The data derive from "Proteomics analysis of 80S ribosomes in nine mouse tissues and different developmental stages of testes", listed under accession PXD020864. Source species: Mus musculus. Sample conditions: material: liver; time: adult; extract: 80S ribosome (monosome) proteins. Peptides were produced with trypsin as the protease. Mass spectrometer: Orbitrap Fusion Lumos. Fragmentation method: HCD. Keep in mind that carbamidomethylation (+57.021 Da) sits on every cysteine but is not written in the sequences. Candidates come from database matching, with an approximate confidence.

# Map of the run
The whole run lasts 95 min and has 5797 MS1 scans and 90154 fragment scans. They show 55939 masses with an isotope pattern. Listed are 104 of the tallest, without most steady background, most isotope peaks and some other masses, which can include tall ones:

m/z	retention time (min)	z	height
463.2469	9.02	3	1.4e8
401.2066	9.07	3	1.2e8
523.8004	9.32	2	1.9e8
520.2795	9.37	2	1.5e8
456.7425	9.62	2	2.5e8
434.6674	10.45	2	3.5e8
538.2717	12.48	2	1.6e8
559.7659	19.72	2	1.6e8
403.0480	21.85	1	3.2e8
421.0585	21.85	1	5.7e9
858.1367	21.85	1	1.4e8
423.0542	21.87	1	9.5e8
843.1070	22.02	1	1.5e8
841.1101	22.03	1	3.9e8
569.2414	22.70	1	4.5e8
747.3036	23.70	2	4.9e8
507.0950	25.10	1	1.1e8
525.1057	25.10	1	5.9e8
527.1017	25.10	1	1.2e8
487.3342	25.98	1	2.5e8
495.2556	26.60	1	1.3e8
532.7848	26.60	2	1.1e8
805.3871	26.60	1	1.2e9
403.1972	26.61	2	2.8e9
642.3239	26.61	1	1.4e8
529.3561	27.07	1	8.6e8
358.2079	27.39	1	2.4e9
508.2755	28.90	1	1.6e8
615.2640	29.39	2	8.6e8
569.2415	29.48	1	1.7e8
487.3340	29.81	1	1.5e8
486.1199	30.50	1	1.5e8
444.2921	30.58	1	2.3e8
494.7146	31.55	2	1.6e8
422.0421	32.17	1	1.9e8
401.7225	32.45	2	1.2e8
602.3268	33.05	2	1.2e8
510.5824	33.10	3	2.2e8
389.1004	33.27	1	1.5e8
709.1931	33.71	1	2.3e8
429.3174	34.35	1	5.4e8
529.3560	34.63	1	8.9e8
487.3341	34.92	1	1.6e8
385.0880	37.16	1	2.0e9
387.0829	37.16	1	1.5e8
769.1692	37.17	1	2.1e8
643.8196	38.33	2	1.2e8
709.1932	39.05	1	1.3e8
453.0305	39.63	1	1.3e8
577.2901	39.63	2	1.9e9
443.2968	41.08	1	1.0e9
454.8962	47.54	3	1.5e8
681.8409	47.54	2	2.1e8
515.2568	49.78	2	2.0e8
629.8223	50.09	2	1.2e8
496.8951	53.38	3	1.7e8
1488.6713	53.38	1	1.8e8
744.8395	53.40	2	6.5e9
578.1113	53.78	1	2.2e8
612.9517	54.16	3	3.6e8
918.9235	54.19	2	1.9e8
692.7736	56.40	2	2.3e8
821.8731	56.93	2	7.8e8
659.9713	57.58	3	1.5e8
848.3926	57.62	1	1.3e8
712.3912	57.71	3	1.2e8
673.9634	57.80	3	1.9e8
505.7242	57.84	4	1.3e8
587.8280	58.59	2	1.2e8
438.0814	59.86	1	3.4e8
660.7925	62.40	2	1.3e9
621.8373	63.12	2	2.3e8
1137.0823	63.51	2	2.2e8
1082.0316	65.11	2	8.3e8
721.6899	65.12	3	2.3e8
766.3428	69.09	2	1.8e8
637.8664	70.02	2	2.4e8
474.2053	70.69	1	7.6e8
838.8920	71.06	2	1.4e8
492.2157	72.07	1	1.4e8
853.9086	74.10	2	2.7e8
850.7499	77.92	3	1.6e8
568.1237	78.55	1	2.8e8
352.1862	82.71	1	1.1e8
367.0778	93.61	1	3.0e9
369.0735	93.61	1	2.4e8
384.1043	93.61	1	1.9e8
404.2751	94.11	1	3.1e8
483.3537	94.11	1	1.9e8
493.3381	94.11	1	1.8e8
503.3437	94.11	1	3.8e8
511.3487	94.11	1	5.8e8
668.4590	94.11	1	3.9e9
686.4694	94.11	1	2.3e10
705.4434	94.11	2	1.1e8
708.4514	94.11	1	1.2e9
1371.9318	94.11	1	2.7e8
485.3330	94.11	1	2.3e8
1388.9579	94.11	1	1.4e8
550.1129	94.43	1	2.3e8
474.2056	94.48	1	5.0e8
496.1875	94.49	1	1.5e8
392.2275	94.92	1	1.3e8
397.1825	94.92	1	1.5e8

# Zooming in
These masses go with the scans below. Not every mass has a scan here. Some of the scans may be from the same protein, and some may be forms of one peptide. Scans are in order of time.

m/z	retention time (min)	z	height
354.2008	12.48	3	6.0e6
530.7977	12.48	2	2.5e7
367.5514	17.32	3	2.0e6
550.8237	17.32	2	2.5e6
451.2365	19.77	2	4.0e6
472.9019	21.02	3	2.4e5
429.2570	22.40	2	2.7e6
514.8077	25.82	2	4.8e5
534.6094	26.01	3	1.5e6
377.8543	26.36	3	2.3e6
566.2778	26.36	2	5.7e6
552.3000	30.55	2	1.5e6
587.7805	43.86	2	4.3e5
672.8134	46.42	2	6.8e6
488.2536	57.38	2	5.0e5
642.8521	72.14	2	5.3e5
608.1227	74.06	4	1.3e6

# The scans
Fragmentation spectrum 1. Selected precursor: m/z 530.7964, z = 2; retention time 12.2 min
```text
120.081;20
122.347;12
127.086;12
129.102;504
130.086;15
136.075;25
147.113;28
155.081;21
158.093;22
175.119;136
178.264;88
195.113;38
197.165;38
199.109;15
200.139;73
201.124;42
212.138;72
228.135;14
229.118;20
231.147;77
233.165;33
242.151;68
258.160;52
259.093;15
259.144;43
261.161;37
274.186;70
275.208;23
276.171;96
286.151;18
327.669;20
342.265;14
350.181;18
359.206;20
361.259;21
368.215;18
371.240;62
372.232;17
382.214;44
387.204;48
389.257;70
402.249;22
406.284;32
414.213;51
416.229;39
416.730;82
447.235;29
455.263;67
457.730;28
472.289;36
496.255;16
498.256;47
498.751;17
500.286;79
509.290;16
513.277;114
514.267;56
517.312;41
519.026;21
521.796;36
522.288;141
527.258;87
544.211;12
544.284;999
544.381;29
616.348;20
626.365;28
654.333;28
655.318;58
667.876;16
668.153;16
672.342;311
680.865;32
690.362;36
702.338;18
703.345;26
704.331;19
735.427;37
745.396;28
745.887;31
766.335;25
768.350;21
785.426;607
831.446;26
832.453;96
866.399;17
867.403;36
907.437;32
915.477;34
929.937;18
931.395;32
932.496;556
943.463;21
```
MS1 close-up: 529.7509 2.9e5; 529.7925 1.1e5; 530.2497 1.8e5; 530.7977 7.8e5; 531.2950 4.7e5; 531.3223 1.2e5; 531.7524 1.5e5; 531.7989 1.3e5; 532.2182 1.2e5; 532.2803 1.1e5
Interpretation: KFLQPGSQR, secure, 99%
Source protein: Glutathione S-transferase A3 (Gsta3, P30115) (or a close relative)
Annotation: 175.12 -> y1; 447.24 -> y4; 544.28 -> y5; 672.34 -> y6; 785.43 -> y7; 932.50 -> y8; 276.17 -> b2; 389.26 -> b3; 517.31 -> b4; 158.09 -> y1-NH3; 286.15 -> y2-NH3; 527.26 -> y5-NH3; 654.33 -> y6-H2O; 655.32 -> y6-NH3; 327.67 -> y6-H2O++; 258.16 -> b2-H2O; 259.14 -> b2-NH3; 371.24 -> b3-H2O; 372.23 -> b3-NH3; 500.29 -> b4-NH3; 361.26 -> a3; 521.80 -> parent-H2O++; 522.29 -> parent-NH3++; 127.09 -> PG-CO internal; 155.08 -> PG internal; 233.17 -> FL-CO internal; 242.15 -> LQ internal; 261.16 -> FL internal; 120.08 -> immonium F

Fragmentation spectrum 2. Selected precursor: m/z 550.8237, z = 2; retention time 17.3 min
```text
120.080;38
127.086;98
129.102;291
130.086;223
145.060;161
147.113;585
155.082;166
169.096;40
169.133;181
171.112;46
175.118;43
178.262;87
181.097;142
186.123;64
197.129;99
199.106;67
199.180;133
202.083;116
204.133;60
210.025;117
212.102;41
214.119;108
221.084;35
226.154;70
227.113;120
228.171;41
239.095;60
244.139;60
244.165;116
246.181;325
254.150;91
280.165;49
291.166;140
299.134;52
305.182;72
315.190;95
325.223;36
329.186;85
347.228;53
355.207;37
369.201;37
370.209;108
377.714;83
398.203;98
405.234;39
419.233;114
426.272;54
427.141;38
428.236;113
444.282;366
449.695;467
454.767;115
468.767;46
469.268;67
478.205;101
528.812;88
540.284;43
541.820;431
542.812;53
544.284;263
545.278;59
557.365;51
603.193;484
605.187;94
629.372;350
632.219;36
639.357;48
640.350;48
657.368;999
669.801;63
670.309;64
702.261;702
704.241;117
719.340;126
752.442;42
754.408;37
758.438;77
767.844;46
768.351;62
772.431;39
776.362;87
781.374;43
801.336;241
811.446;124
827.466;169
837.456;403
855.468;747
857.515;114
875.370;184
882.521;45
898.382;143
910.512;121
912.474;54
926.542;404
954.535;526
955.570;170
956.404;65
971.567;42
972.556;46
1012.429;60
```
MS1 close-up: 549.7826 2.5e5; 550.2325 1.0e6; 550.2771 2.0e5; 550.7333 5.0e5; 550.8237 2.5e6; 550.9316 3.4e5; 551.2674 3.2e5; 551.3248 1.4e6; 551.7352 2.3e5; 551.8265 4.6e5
Interpretation: SRVSNLPTVK, secure, 99%
Source protein: Glutathione S-transferase A3 (Gsta3, P30115)
Annotation: 147.11 -> y1; 246.18 -> y2; 347.23 -> y3; 444.28 -> y4; 557.37 -> y5; 758.44 -> y7; 857.52 -> y8; 244.14 -> b2; 544.28 -> b5; 657.37 -> b6; 329.19 -> b6++; 377.71 -> b7++; 855.47 -> b8; 428.24 -> b8++; 954.54 -> b9; 129.10 -> y1-H2O; 130.09 -> y1-NH3; 228.17 -> y2-H2O; 426.27 -> y4-H2O; 227.11 -> b2-NH3; 639.36 -> b6-H2O; 369.20 -> b7-NH3++; 837.46 -> b8-H2O; 419.23 -> b8-H2O++; 468.77 -> b9-H2O++; 629.37 -> a6; 926.54 -> a9; 541.82 -> parent-H2O++; 171.11 -> PT-CO internal; 181.10 -> PT-H2O internal; 199.11 -> PT internal; 202.08 -> SN internal
Further peaks fit a co-eluting peptide: VNVCEHCLVANHAK, charge 3, m/z 550.93; its peaks: 214.12 -> b2; 355.21 -> y3; 540.28 -> y5; 752.44 -> y7; 912.47 -> y8; 1012.43 -> b8

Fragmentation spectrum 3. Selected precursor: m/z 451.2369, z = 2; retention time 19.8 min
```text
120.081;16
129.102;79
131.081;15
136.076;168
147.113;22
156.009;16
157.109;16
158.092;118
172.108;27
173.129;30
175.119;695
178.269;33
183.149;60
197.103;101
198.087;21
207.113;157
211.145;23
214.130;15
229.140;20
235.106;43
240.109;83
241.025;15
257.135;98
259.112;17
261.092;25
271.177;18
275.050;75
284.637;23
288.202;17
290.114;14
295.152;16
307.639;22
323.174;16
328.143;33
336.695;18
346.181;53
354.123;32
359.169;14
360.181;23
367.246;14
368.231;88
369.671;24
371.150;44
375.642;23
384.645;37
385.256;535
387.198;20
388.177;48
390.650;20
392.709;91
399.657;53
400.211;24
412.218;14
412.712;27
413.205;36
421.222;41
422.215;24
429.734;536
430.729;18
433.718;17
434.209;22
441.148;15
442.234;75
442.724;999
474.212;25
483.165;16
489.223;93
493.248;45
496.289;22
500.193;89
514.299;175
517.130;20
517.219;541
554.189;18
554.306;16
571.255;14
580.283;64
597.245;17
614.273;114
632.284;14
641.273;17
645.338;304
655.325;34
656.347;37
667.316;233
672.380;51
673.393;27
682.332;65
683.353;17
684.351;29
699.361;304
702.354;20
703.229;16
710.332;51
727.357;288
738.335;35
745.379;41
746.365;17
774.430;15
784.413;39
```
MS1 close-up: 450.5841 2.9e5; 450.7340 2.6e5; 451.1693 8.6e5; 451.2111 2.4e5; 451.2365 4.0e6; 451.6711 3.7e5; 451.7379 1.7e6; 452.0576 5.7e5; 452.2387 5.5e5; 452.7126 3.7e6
Interpretation: [+43.0058]-GRMEPIR, probable, 85%
Source protein: Glutathione S-transferase A3 (Gsta3, P30115)
Annotation: 175.12 -> y1; 288.20 -> y2; 385.26 -> y3; 514.30 -> y4; 645.34 -> y5; 323.17 -> y5++; 257.14 -> b2; 388.18 -> b3; 517.22 -> b4; 259.11 -> b4++; 614.27 -> b5; 307.64 -> b5++; 727.36 -> b6; 157.11 -> y1-H2O; 158.09 -> y1-NH3; 271.18 -> y2-NH3; 367.25 -> y3-H2O; 368.23 -> y3-NH3; 496.29 -> y4-H2O; 784.41 -> y6-NH3; 392.71 -> y6-NH3++; 240.11 -> b2-NH3; 371.15 -> b3-NH3; 500.19 -> b4-NH3; 597.25 -> b5-NH3; 710.33 -> b6-NH3; 229.14 -> a2; 360.18 -> a3; 489.22 -> a4; 699.36 -> a6; 442.23 -> parent-H2O++; 442.72 -> parent-NH3++; 183.15 -> PI-CO internal; 211.15 -> PI internal; 261.09 -> ME internal

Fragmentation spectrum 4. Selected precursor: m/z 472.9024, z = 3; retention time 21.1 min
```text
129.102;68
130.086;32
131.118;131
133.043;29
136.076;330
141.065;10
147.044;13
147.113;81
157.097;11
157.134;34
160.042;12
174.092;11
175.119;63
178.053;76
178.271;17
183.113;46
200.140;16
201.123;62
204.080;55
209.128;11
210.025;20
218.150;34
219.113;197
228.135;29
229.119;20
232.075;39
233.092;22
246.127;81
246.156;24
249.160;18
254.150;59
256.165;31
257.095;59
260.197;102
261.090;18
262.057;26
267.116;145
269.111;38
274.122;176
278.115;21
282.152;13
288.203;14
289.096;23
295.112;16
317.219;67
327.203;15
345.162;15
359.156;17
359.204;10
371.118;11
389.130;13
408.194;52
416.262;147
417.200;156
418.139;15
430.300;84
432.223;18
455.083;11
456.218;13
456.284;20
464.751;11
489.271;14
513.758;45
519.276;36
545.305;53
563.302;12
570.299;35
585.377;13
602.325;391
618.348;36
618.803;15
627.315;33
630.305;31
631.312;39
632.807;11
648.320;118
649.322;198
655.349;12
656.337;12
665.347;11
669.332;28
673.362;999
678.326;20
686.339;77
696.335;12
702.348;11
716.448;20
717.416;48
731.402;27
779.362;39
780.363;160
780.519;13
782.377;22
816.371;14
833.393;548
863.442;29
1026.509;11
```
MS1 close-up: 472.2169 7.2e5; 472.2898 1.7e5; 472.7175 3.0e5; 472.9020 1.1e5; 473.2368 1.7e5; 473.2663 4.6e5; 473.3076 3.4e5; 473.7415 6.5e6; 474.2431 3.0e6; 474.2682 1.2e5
Interpretation: YNLYGKDMKER, probable, 90%
Source protein: Glutathione S-transferase A3 (Gsta3, P30115)
Annotation: 175.12 -> y1; 563.30 -> y4; 282.15 -> y4++; 678.33 -> y5; 863.44 -> y7; 432.22 -> y7++; 1026.51 -> y8; 513.76 -> y8++; 570.30 -> y9++; 627.32 -> y10++; 278.12 -> b2; 618.80 -> y10-NH3++; 261.09 -> b2-NH3; 136.08 -> immonium Y
Further peaks fit a co-eluting peptide: ICAGEGLAR, charge 2, m/z 473.74; its peaks: 246.16 -> y2; 274.12 -> b2; 345.16 -> b3; 416.26 -> y4; 545.31 -> y5; 602.33 -> y6; 673.36 -> y7; 833.39 -> y8

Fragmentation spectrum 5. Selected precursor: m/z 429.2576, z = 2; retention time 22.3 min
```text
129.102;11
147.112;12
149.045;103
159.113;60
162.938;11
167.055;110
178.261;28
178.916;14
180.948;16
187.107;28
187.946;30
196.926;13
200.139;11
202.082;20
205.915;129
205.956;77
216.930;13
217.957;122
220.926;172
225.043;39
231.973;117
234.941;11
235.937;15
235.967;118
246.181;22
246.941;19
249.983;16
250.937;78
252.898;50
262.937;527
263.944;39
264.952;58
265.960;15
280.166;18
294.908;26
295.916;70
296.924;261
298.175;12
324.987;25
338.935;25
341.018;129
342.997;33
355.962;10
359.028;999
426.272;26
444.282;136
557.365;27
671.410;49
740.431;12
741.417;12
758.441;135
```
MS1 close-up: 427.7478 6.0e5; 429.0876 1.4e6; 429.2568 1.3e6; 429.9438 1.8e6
Against scan 2, the neutral mass is about 243.13 Da lighter. Recurring here: that scan's y1, y2, y4, y5 and y7.
Interpretation: VSNLPTVK, probable, 90%
Source protein: Glutathione S-transferase A3 (Gsta3, P30115)
Annotation: 147.11 -> y1; 246.18 -> y2; 444.28 -> y4; 557.37 -> y5; 671.41 -> y6; 758.44 -> y7; 187.11 -> b2; 129.10 -> y1-H2O; 426.27 -> y4-H2O; 740.43 -> y7-H2O; 741.42 -> y7-NH3; 159.11 -> a2

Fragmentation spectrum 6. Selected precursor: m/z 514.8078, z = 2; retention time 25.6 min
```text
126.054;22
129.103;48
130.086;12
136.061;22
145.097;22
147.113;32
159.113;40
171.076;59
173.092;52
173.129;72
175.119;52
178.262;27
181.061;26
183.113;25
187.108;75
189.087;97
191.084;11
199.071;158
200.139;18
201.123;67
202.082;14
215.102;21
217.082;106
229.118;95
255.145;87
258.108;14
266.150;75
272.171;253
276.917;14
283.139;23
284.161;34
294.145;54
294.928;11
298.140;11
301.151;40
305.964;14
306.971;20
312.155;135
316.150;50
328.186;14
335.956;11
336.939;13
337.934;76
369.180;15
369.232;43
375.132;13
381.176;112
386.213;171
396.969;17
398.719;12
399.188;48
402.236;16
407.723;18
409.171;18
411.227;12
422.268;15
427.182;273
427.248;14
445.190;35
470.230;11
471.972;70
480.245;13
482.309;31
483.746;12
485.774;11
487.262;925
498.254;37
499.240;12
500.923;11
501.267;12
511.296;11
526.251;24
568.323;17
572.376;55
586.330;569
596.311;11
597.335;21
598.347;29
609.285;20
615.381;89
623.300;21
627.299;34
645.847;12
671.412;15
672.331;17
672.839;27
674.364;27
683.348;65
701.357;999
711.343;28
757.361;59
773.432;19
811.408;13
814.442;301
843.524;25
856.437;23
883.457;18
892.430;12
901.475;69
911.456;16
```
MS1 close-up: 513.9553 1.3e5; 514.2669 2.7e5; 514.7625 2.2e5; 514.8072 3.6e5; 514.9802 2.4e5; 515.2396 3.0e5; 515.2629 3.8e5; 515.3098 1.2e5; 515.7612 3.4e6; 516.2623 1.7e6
Interpretation: VSNLPTVK[+43.0058]K, uncertain, 40%
Source protein: Glutathione S-transferase A3 (Gsta3, P30115), if the peptide is right
Annotation: 147.11 -> y1; 615.38 -> y5; 187.11 -> b2; 301.15 -> b3; 511.30 -> b5; 129.10 -> y1-H2O; 130.09 -> y1-NH3; 598.35 -> y5-NH3; 283.14 -> b3-H2O; 159.11 -> a2

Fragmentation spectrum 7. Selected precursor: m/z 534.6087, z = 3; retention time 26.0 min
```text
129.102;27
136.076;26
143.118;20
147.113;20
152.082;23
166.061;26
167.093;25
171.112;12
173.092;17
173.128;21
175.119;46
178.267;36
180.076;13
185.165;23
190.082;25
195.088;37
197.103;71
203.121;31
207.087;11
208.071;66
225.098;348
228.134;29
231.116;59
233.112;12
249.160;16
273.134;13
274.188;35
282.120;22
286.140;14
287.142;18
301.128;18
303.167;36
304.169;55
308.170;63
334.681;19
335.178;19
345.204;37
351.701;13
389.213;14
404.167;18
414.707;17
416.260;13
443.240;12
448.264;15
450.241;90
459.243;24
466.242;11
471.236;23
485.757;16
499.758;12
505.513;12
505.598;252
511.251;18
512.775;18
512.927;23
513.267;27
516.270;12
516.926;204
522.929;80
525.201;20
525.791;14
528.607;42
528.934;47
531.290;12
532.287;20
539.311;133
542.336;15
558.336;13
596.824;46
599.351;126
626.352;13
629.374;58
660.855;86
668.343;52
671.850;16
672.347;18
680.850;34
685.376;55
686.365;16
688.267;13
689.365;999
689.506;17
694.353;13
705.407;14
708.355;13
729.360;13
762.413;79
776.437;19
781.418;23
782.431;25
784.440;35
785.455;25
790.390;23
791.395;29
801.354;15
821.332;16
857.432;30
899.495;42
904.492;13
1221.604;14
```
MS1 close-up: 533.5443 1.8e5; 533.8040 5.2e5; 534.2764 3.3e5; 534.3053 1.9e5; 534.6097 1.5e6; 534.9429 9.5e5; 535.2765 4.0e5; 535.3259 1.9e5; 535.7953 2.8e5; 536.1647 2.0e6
Interpretation: SHGQDYLVGNRLSR, secure, 99%
Source protein: Glutathione S-transferase A3 (Gsta3, P30115)
Annotation: 175.12 -> y1; 351.70 -> y6++; 539.31 -> y9++; 596.82 -> y10++; 660.86 -> y11++; 689.37 -> y12++; 505.60 -> y13+++; 225.10 -> b2; 282.12 -> b3; 525.20 -> b5; 688.27 -> b6; 801.35 -> b7; 685.38 -> y6-NH3; 784.44 -> y7-NH3; 680.85 -> y12-NH3++; 207.09 -> b2-H2O; 197.10 -> a2; 528.61 -> parent-H2O+++; 528.93 -> parent-NH3+++; 167.09 -> HG-CO internal; 195.09 -> HG internal; 136.08 -> immonium Y

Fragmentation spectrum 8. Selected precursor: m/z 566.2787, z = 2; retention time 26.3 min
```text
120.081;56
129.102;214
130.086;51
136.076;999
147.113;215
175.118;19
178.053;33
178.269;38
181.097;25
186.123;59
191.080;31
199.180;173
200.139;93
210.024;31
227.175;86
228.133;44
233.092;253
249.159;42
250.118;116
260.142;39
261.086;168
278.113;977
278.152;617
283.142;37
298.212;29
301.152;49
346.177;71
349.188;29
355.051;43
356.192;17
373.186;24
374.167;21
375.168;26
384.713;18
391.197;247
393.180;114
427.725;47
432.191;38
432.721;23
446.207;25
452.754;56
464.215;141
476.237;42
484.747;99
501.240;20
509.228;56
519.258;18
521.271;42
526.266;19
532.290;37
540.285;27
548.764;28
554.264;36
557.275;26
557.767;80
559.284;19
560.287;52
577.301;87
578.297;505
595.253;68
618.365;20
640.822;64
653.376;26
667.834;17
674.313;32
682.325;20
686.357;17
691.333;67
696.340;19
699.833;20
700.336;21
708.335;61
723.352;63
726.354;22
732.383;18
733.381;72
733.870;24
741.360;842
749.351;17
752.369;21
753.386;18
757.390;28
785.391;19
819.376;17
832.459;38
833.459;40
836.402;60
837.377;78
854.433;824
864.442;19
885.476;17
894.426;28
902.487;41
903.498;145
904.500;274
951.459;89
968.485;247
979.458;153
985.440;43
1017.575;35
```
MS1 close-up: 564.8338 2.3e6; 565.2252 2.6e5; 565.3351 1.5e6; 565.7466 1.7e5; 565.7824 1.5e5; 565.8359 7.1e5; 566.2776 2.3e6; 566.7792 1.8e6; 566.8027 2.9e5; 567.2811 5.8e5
Relative to scan 4, the neutral mass is about 285.14 Da lighter. The peaks in common include that scan's b2. Shifted by that mass, divided by the ion's charge: that scan's y4 to 278.15 (y2 here), y5 to 393.18 (y3 here), y7 to 578.30 (y5 here), y8 to 741.36 (y6 here), y9++ to 427.73 (y7++ here).
Interpretation: YNLYGKDMK, secure, 99%
Source protein: Glutathione S-transferase A3 (Gsta3, P30115)
Annotation: 147.11 -> y1; 278.15 -> y2; 393.18 -> y3; 521.27 -> y4; 578.30 -> y5; 741.36 -> y6; 427.73 -> y7++; 968.49 -> y8; 484.75 -> y8++; 278.11 -> b2; 391.20 -> b3; 554.26 -> b4; 985.44 -> b8; 129.10 -> y1-H2O; 130.09 -> y1-NH3; 260.14 -> y2-H2O; 375.17 -> y3-H2O; 560.29 -> y5-H2O; 723.35 -> y6-H2O; 951.46 -> y8-NH3; 476.24 -> y8-NH3++; 261.09 -> b2-NH3; 373.19 -> b3-H2O; 374.17 -> b3-NH3; 836.40 -> b7-H2O; 837.38 -> b7-NH3; 250.12 -> a2; 526.27 -> a4; 557.28 -> parent-H2O++; 557.77 -> parent-NH3++; 186.12 -> GK internal; 200.14 -> NL-CO internal; 228.13 -> NL internal; 301.15 -> GKD internal; 349.19 -> YGK internal; 432.19 -> GKDM internal; 464.22 -> YGKD internal; 136.08 -> immonium Y

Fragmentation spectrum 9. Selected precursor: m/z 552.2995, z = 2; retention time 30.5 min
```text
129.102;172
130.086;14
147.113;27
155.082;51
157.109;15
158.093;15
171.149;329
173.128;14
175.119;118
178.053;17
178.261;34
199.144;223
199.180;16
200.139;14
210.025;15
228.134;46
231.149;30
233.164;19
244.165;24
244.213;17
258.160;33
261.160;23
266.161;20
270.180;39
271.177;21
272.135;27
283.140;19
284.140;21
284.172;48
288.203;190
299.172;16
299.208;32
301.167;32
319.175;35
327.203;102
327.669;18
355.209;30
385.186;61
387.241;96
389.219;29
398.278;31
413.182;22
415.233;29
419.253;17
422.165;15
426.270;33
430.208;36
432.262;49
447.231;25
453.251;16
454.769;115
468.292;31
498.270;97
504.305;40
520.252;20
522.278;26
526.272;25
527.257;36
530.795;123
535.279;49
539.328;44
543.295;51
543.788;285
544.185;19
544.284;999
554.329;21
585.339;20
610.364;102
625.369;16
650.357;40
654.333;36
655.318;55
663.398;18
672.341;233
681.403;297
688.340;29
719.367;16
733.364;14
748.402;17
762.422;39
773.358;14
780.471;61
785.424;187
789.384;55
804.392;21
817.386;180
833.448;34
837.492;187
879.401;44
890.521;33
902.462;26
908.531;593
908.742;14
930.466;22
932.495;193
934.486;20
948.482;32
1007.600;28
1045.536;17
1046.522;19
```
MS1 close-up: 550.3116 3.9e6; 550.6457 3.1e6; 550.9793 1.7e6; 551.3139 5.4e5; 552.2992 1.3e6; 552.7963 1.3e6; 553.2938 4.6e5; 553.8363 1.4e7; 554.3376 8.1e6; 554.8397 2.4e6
Interpretation: [+43.0058]-KFLQPGSQR, uncertain, 45% / K[+43.0058]FLQPGSQR, uncertain, 40%
Source protein: Glutathione S-transferase A3 (Gsta3, P30115) (or a close relative)
Annotation, assuming the first: 175.12 -> y1; 447.23 -> y4; 544.28 -> y5; 672.34 -> y6; 785.42 -> y7; 932.50 -> y8; 319.18 -> b2; 432.26 -> b3; 157.11 -> y1-H2O; 158.09 -> y1-NH3; 430.21 -> y4-NH3; 526.27 -> y5-H2O; 527.26 -> y5-NH3; 654.33 -> y6-H2O; 655.32 -> y6-NH3; 327.67 -> y6-H2O++; 301.17 -> b2-H2O; 415.23 -> b3-NH3; 543.30 -> parent-H2O++; 543.79 -> parent-NH3++; 283.14 -> QPG internal; 389.22 -> FLQ internal

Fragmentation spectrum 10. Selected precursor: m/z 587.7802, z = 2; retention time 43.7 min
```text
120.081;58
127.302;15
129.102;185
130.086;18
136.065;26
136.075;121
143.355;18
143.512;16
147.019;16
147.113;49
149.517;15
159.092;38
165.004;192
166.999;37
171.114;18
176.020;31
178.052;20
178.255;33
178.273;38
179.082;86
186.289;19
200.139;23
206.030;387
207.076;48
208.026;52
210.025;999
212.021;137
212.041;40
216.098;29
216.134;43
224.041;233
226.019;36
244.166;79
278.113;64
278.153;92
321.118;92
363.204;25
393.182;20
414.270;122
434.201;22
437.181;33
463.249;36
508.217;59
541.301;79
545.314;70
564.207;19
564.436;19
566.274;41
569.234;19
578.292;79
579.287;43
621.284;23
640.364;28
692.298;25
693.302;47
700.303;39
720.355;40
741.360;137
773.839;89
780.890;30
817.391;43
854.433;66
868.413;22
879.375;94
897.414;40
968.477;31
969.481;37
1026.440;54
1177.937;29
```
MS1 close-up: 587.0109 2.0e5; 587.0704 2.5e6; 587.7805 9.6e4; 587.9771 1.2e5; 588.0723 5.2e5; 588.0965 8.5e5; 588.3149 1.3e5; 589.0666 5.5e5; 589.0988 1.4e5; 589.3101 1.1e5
Compared with scan 8, this peptide measures about 43.00 Da heavier. The peaks in common include scan 8's y1, y2, y3, y5, y6 and y8. Shifted by that mass: scan 8's b2 to 321.12, b3 to 434.20.
Interpretation: [+43.0058]-YNLYGKDMK, probable, 90%
Source protein: Glutathione S-transferase A3 (Gsta3, P30115)
Annotation: 147.11 -> y1; 278.15 -> y2; 393.18 -> y3; 578.29 -> y5; 741.36 -> y6; 854.43 -> y7; 968.48 -> y8; 207.08 -> b1; 321.12 -> b2; 434.20 -> b3; 897.41 -> b7; 129.10 -> y1-H2O; 130.09 -> y1-NH3; 179.08 -> a1; 136.08 -> immonium Y; 969.48 -> y8 13C

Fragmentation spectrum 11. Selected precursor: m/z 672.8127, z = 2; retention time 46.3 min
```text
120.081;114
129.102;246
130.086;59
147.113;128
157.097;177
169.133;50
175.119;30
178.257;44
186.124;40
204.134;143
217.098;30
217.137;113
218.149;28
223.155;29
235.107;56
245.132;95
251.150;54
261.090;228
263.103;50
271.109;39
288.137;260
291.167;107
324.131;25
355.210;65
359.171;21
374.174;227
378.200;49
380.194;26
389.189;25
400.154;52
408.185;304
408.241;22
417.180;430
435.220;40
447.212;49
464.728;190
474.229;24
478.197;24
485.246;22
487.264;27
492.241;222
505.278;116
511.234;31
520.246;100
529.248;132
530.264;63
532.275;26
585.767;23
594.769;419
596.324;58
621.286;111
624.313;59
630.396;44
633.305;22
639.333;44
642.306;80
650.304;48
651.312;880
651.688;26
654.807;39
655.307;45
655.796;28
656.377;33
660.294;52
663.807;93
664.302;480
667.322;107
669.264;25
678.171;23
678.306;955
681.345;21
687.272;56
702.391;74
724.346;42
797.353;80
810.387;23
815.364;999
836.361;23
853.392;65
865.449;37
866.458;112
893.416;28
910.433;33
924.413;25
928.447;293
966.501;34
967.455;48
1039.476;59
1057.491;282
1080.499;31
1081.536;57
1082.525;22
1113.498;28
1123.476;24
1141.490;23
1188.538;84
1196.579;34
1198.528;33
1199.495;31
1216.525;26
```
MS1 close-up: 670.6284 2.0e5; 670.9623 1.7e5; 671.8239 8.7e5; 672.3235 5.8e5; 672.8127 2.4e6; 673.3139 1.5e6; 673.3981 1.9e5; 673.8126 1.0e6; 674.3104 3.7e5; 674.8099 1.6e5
Interpretation: unidentified

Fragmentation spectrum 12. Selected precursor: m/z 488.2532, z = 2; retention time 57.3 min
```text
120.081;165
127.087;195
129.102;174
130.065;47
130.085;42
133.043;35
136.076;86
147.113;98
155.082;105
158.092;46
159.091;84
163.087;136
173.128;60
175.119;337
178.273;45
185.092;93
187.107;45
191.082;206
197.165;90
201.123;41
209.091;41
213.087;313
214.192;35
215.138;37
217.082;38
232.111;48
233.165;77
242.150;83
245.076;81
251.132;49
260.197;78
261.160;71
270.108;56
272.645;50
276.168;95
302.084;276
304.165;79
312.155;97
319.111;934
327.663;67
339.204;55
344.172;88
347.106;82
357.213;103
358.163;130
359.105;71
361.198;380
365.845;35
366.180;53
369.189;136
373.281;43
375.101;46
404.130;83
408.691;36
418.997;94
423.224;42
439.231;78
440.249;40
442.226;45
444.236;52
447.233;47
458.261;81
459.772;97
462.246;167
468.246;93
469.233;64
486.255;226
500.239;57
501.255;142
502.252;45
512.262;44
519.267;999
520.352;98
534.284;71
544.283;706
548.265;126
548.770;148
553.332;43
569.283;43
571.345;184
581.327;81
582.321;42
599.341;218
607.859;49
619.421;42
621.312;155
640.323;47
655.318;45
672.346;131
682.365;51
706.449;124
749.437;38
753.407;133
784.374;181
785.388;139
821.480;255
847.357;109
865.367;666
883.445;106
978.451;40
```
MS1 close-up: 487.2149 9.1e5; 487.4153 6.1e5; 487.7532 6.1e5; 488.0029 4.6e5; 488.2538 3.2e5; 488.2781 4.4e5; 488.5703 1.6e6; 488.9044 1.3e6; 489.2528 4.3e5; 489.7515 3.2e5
Compared with scan 1, the neutral mass is about 85.09 Da lighter. Recurring here: that scan's y1, y4, y5 and y6. Shifted by that mass: that scan's b2 to 191.08 (b1 here), b3 to 304.17 (b2 here).
Interpretation: [+43.0058]-FLQPGSQR, probable, 85%
Source protein: Glutathione S-transferase A3 (Gsta3, P30115) (or a close relative)
Annotation: 175.12 -> y1; 447.23 -> y4; 544.28 -> y5; 272.65 -> y5++; 672.35 -> y6; 191.08 -> b1; 304.17 -> b2; 158.09 -> y1-NH3; 655.32 -> b6-H2O; 163.09 -> a1; 276.17 -> a2; 120.08 -> immonium F

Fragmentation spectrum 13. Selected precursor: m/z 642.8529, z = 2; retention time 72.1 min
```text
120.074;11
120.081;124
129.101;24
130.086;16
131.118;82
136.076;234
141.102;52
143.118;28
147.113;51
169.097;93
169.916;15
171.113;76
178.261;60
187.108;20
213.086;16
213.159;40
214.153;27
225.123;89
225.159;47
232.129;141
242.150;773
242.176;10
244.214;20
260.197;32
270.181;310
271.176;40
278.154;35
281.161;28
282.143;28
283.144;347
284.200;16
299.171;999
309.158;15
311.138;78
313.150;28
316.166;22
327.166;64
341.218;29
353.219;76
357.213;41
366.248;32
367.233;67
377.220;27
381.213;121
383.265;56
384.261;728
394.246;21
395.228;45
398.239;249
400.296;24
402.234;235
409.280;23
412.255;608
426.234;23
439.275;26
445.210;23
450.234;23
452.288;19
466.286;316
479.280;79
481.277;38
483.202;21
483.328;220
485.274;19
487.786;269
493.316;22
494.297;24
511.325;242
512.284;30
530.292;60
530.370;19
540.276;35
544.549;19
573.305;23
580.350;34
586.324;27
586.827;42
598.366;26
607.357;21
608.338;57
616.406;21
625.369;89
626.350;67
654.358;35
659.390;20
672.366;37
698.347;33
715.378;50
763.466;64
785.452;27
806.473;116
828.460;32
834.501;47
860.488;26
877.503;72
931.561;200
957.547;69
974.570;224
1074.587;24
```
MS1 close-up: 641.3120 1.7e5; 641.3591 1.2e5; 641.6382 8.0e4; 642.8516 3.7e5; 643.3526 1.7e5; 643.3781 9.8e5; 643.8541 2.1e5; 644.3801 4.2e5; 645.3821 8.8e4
Interpretation: YFPAFEK[+43.0058]VLK, favoured, 75%
Source protein: Glutathione S-transferase A3 (Gsta3, P30115), if the peptide is right
Annotation: 147.11 -> y1; 260.20 -> y2; 530.37 -> y4; 806.47 -> y6; 877.50 -> y7; 974.57 -> y8; 487.79 -> y8++; 311.14 -> b2; 129.10 -> y1-H2O; 130.09 -> y1-NH3; 395.23 -> y6-NH3++; 860.49 -> y7-NH3; 957.55 -> y8-NH3; 479.28 -> y8-NH3++; 283.14 -> a2; 120.08 -> immonium F; 136.08 -> immonium Y

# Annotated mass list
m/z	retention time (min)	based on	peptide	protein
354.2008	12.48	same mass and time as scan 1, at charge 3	KFLQPGSQR	Gsta3 (or a close relative)
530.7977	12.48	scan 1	KFLQPGSQR	Gsta3 (or a close relative)
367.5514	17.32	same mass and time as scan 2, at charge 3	SRVSNLPTVK	Gsta3
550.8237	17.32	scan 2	SRVSNLPTVK	Gsta3
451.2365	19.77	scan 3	[+43.0058]-GRMEPIR	Gsta3
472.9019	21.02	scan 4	YNLYGKDMKER	Gsta3
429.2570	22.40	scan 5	VSNLPTVK	Gsta3
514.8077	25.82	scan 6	VSNLPTVK[+43.0058]K (only a guess)	Gsta3, if the peptide is right
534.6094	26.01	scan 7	SHGQDYLVGNRLSR	Gsta3
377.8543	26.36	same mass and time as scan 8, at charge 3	YNLYGKDMK	Gsta3
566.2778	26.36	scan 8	YNLYGKDMK	Gsta3
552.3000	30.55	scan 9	[+43.0058]-KFLQPGSQR (site uncertain)	Gsta3 (or a close relative)
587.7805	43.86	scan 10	[+43.0058]-YNLYGKDMK	Gsta3
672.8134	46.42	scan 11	unassigned	-
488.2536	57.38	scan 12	[+43.0058]-FLQPGSQR	Gsta3 (or a close relative)
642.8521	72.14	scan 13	YFPAFEK[+43.0058]VLK (uncertain)	Gsta3, if the peptide is right
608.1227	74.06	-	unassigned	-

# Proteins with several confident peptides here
- Scans 1, 2, 3, 4, 5, 7, 8, 9, 10 and 12: 8 peptides of Glutathione S-transferase A3 (Gsta3, P30115). These scans cover residues 14-20, 79-89, 142-155 and 186-204 of its 221 residues. 2 of the peptides could also come from a close relative. Scans 6 and 13 may belong here too.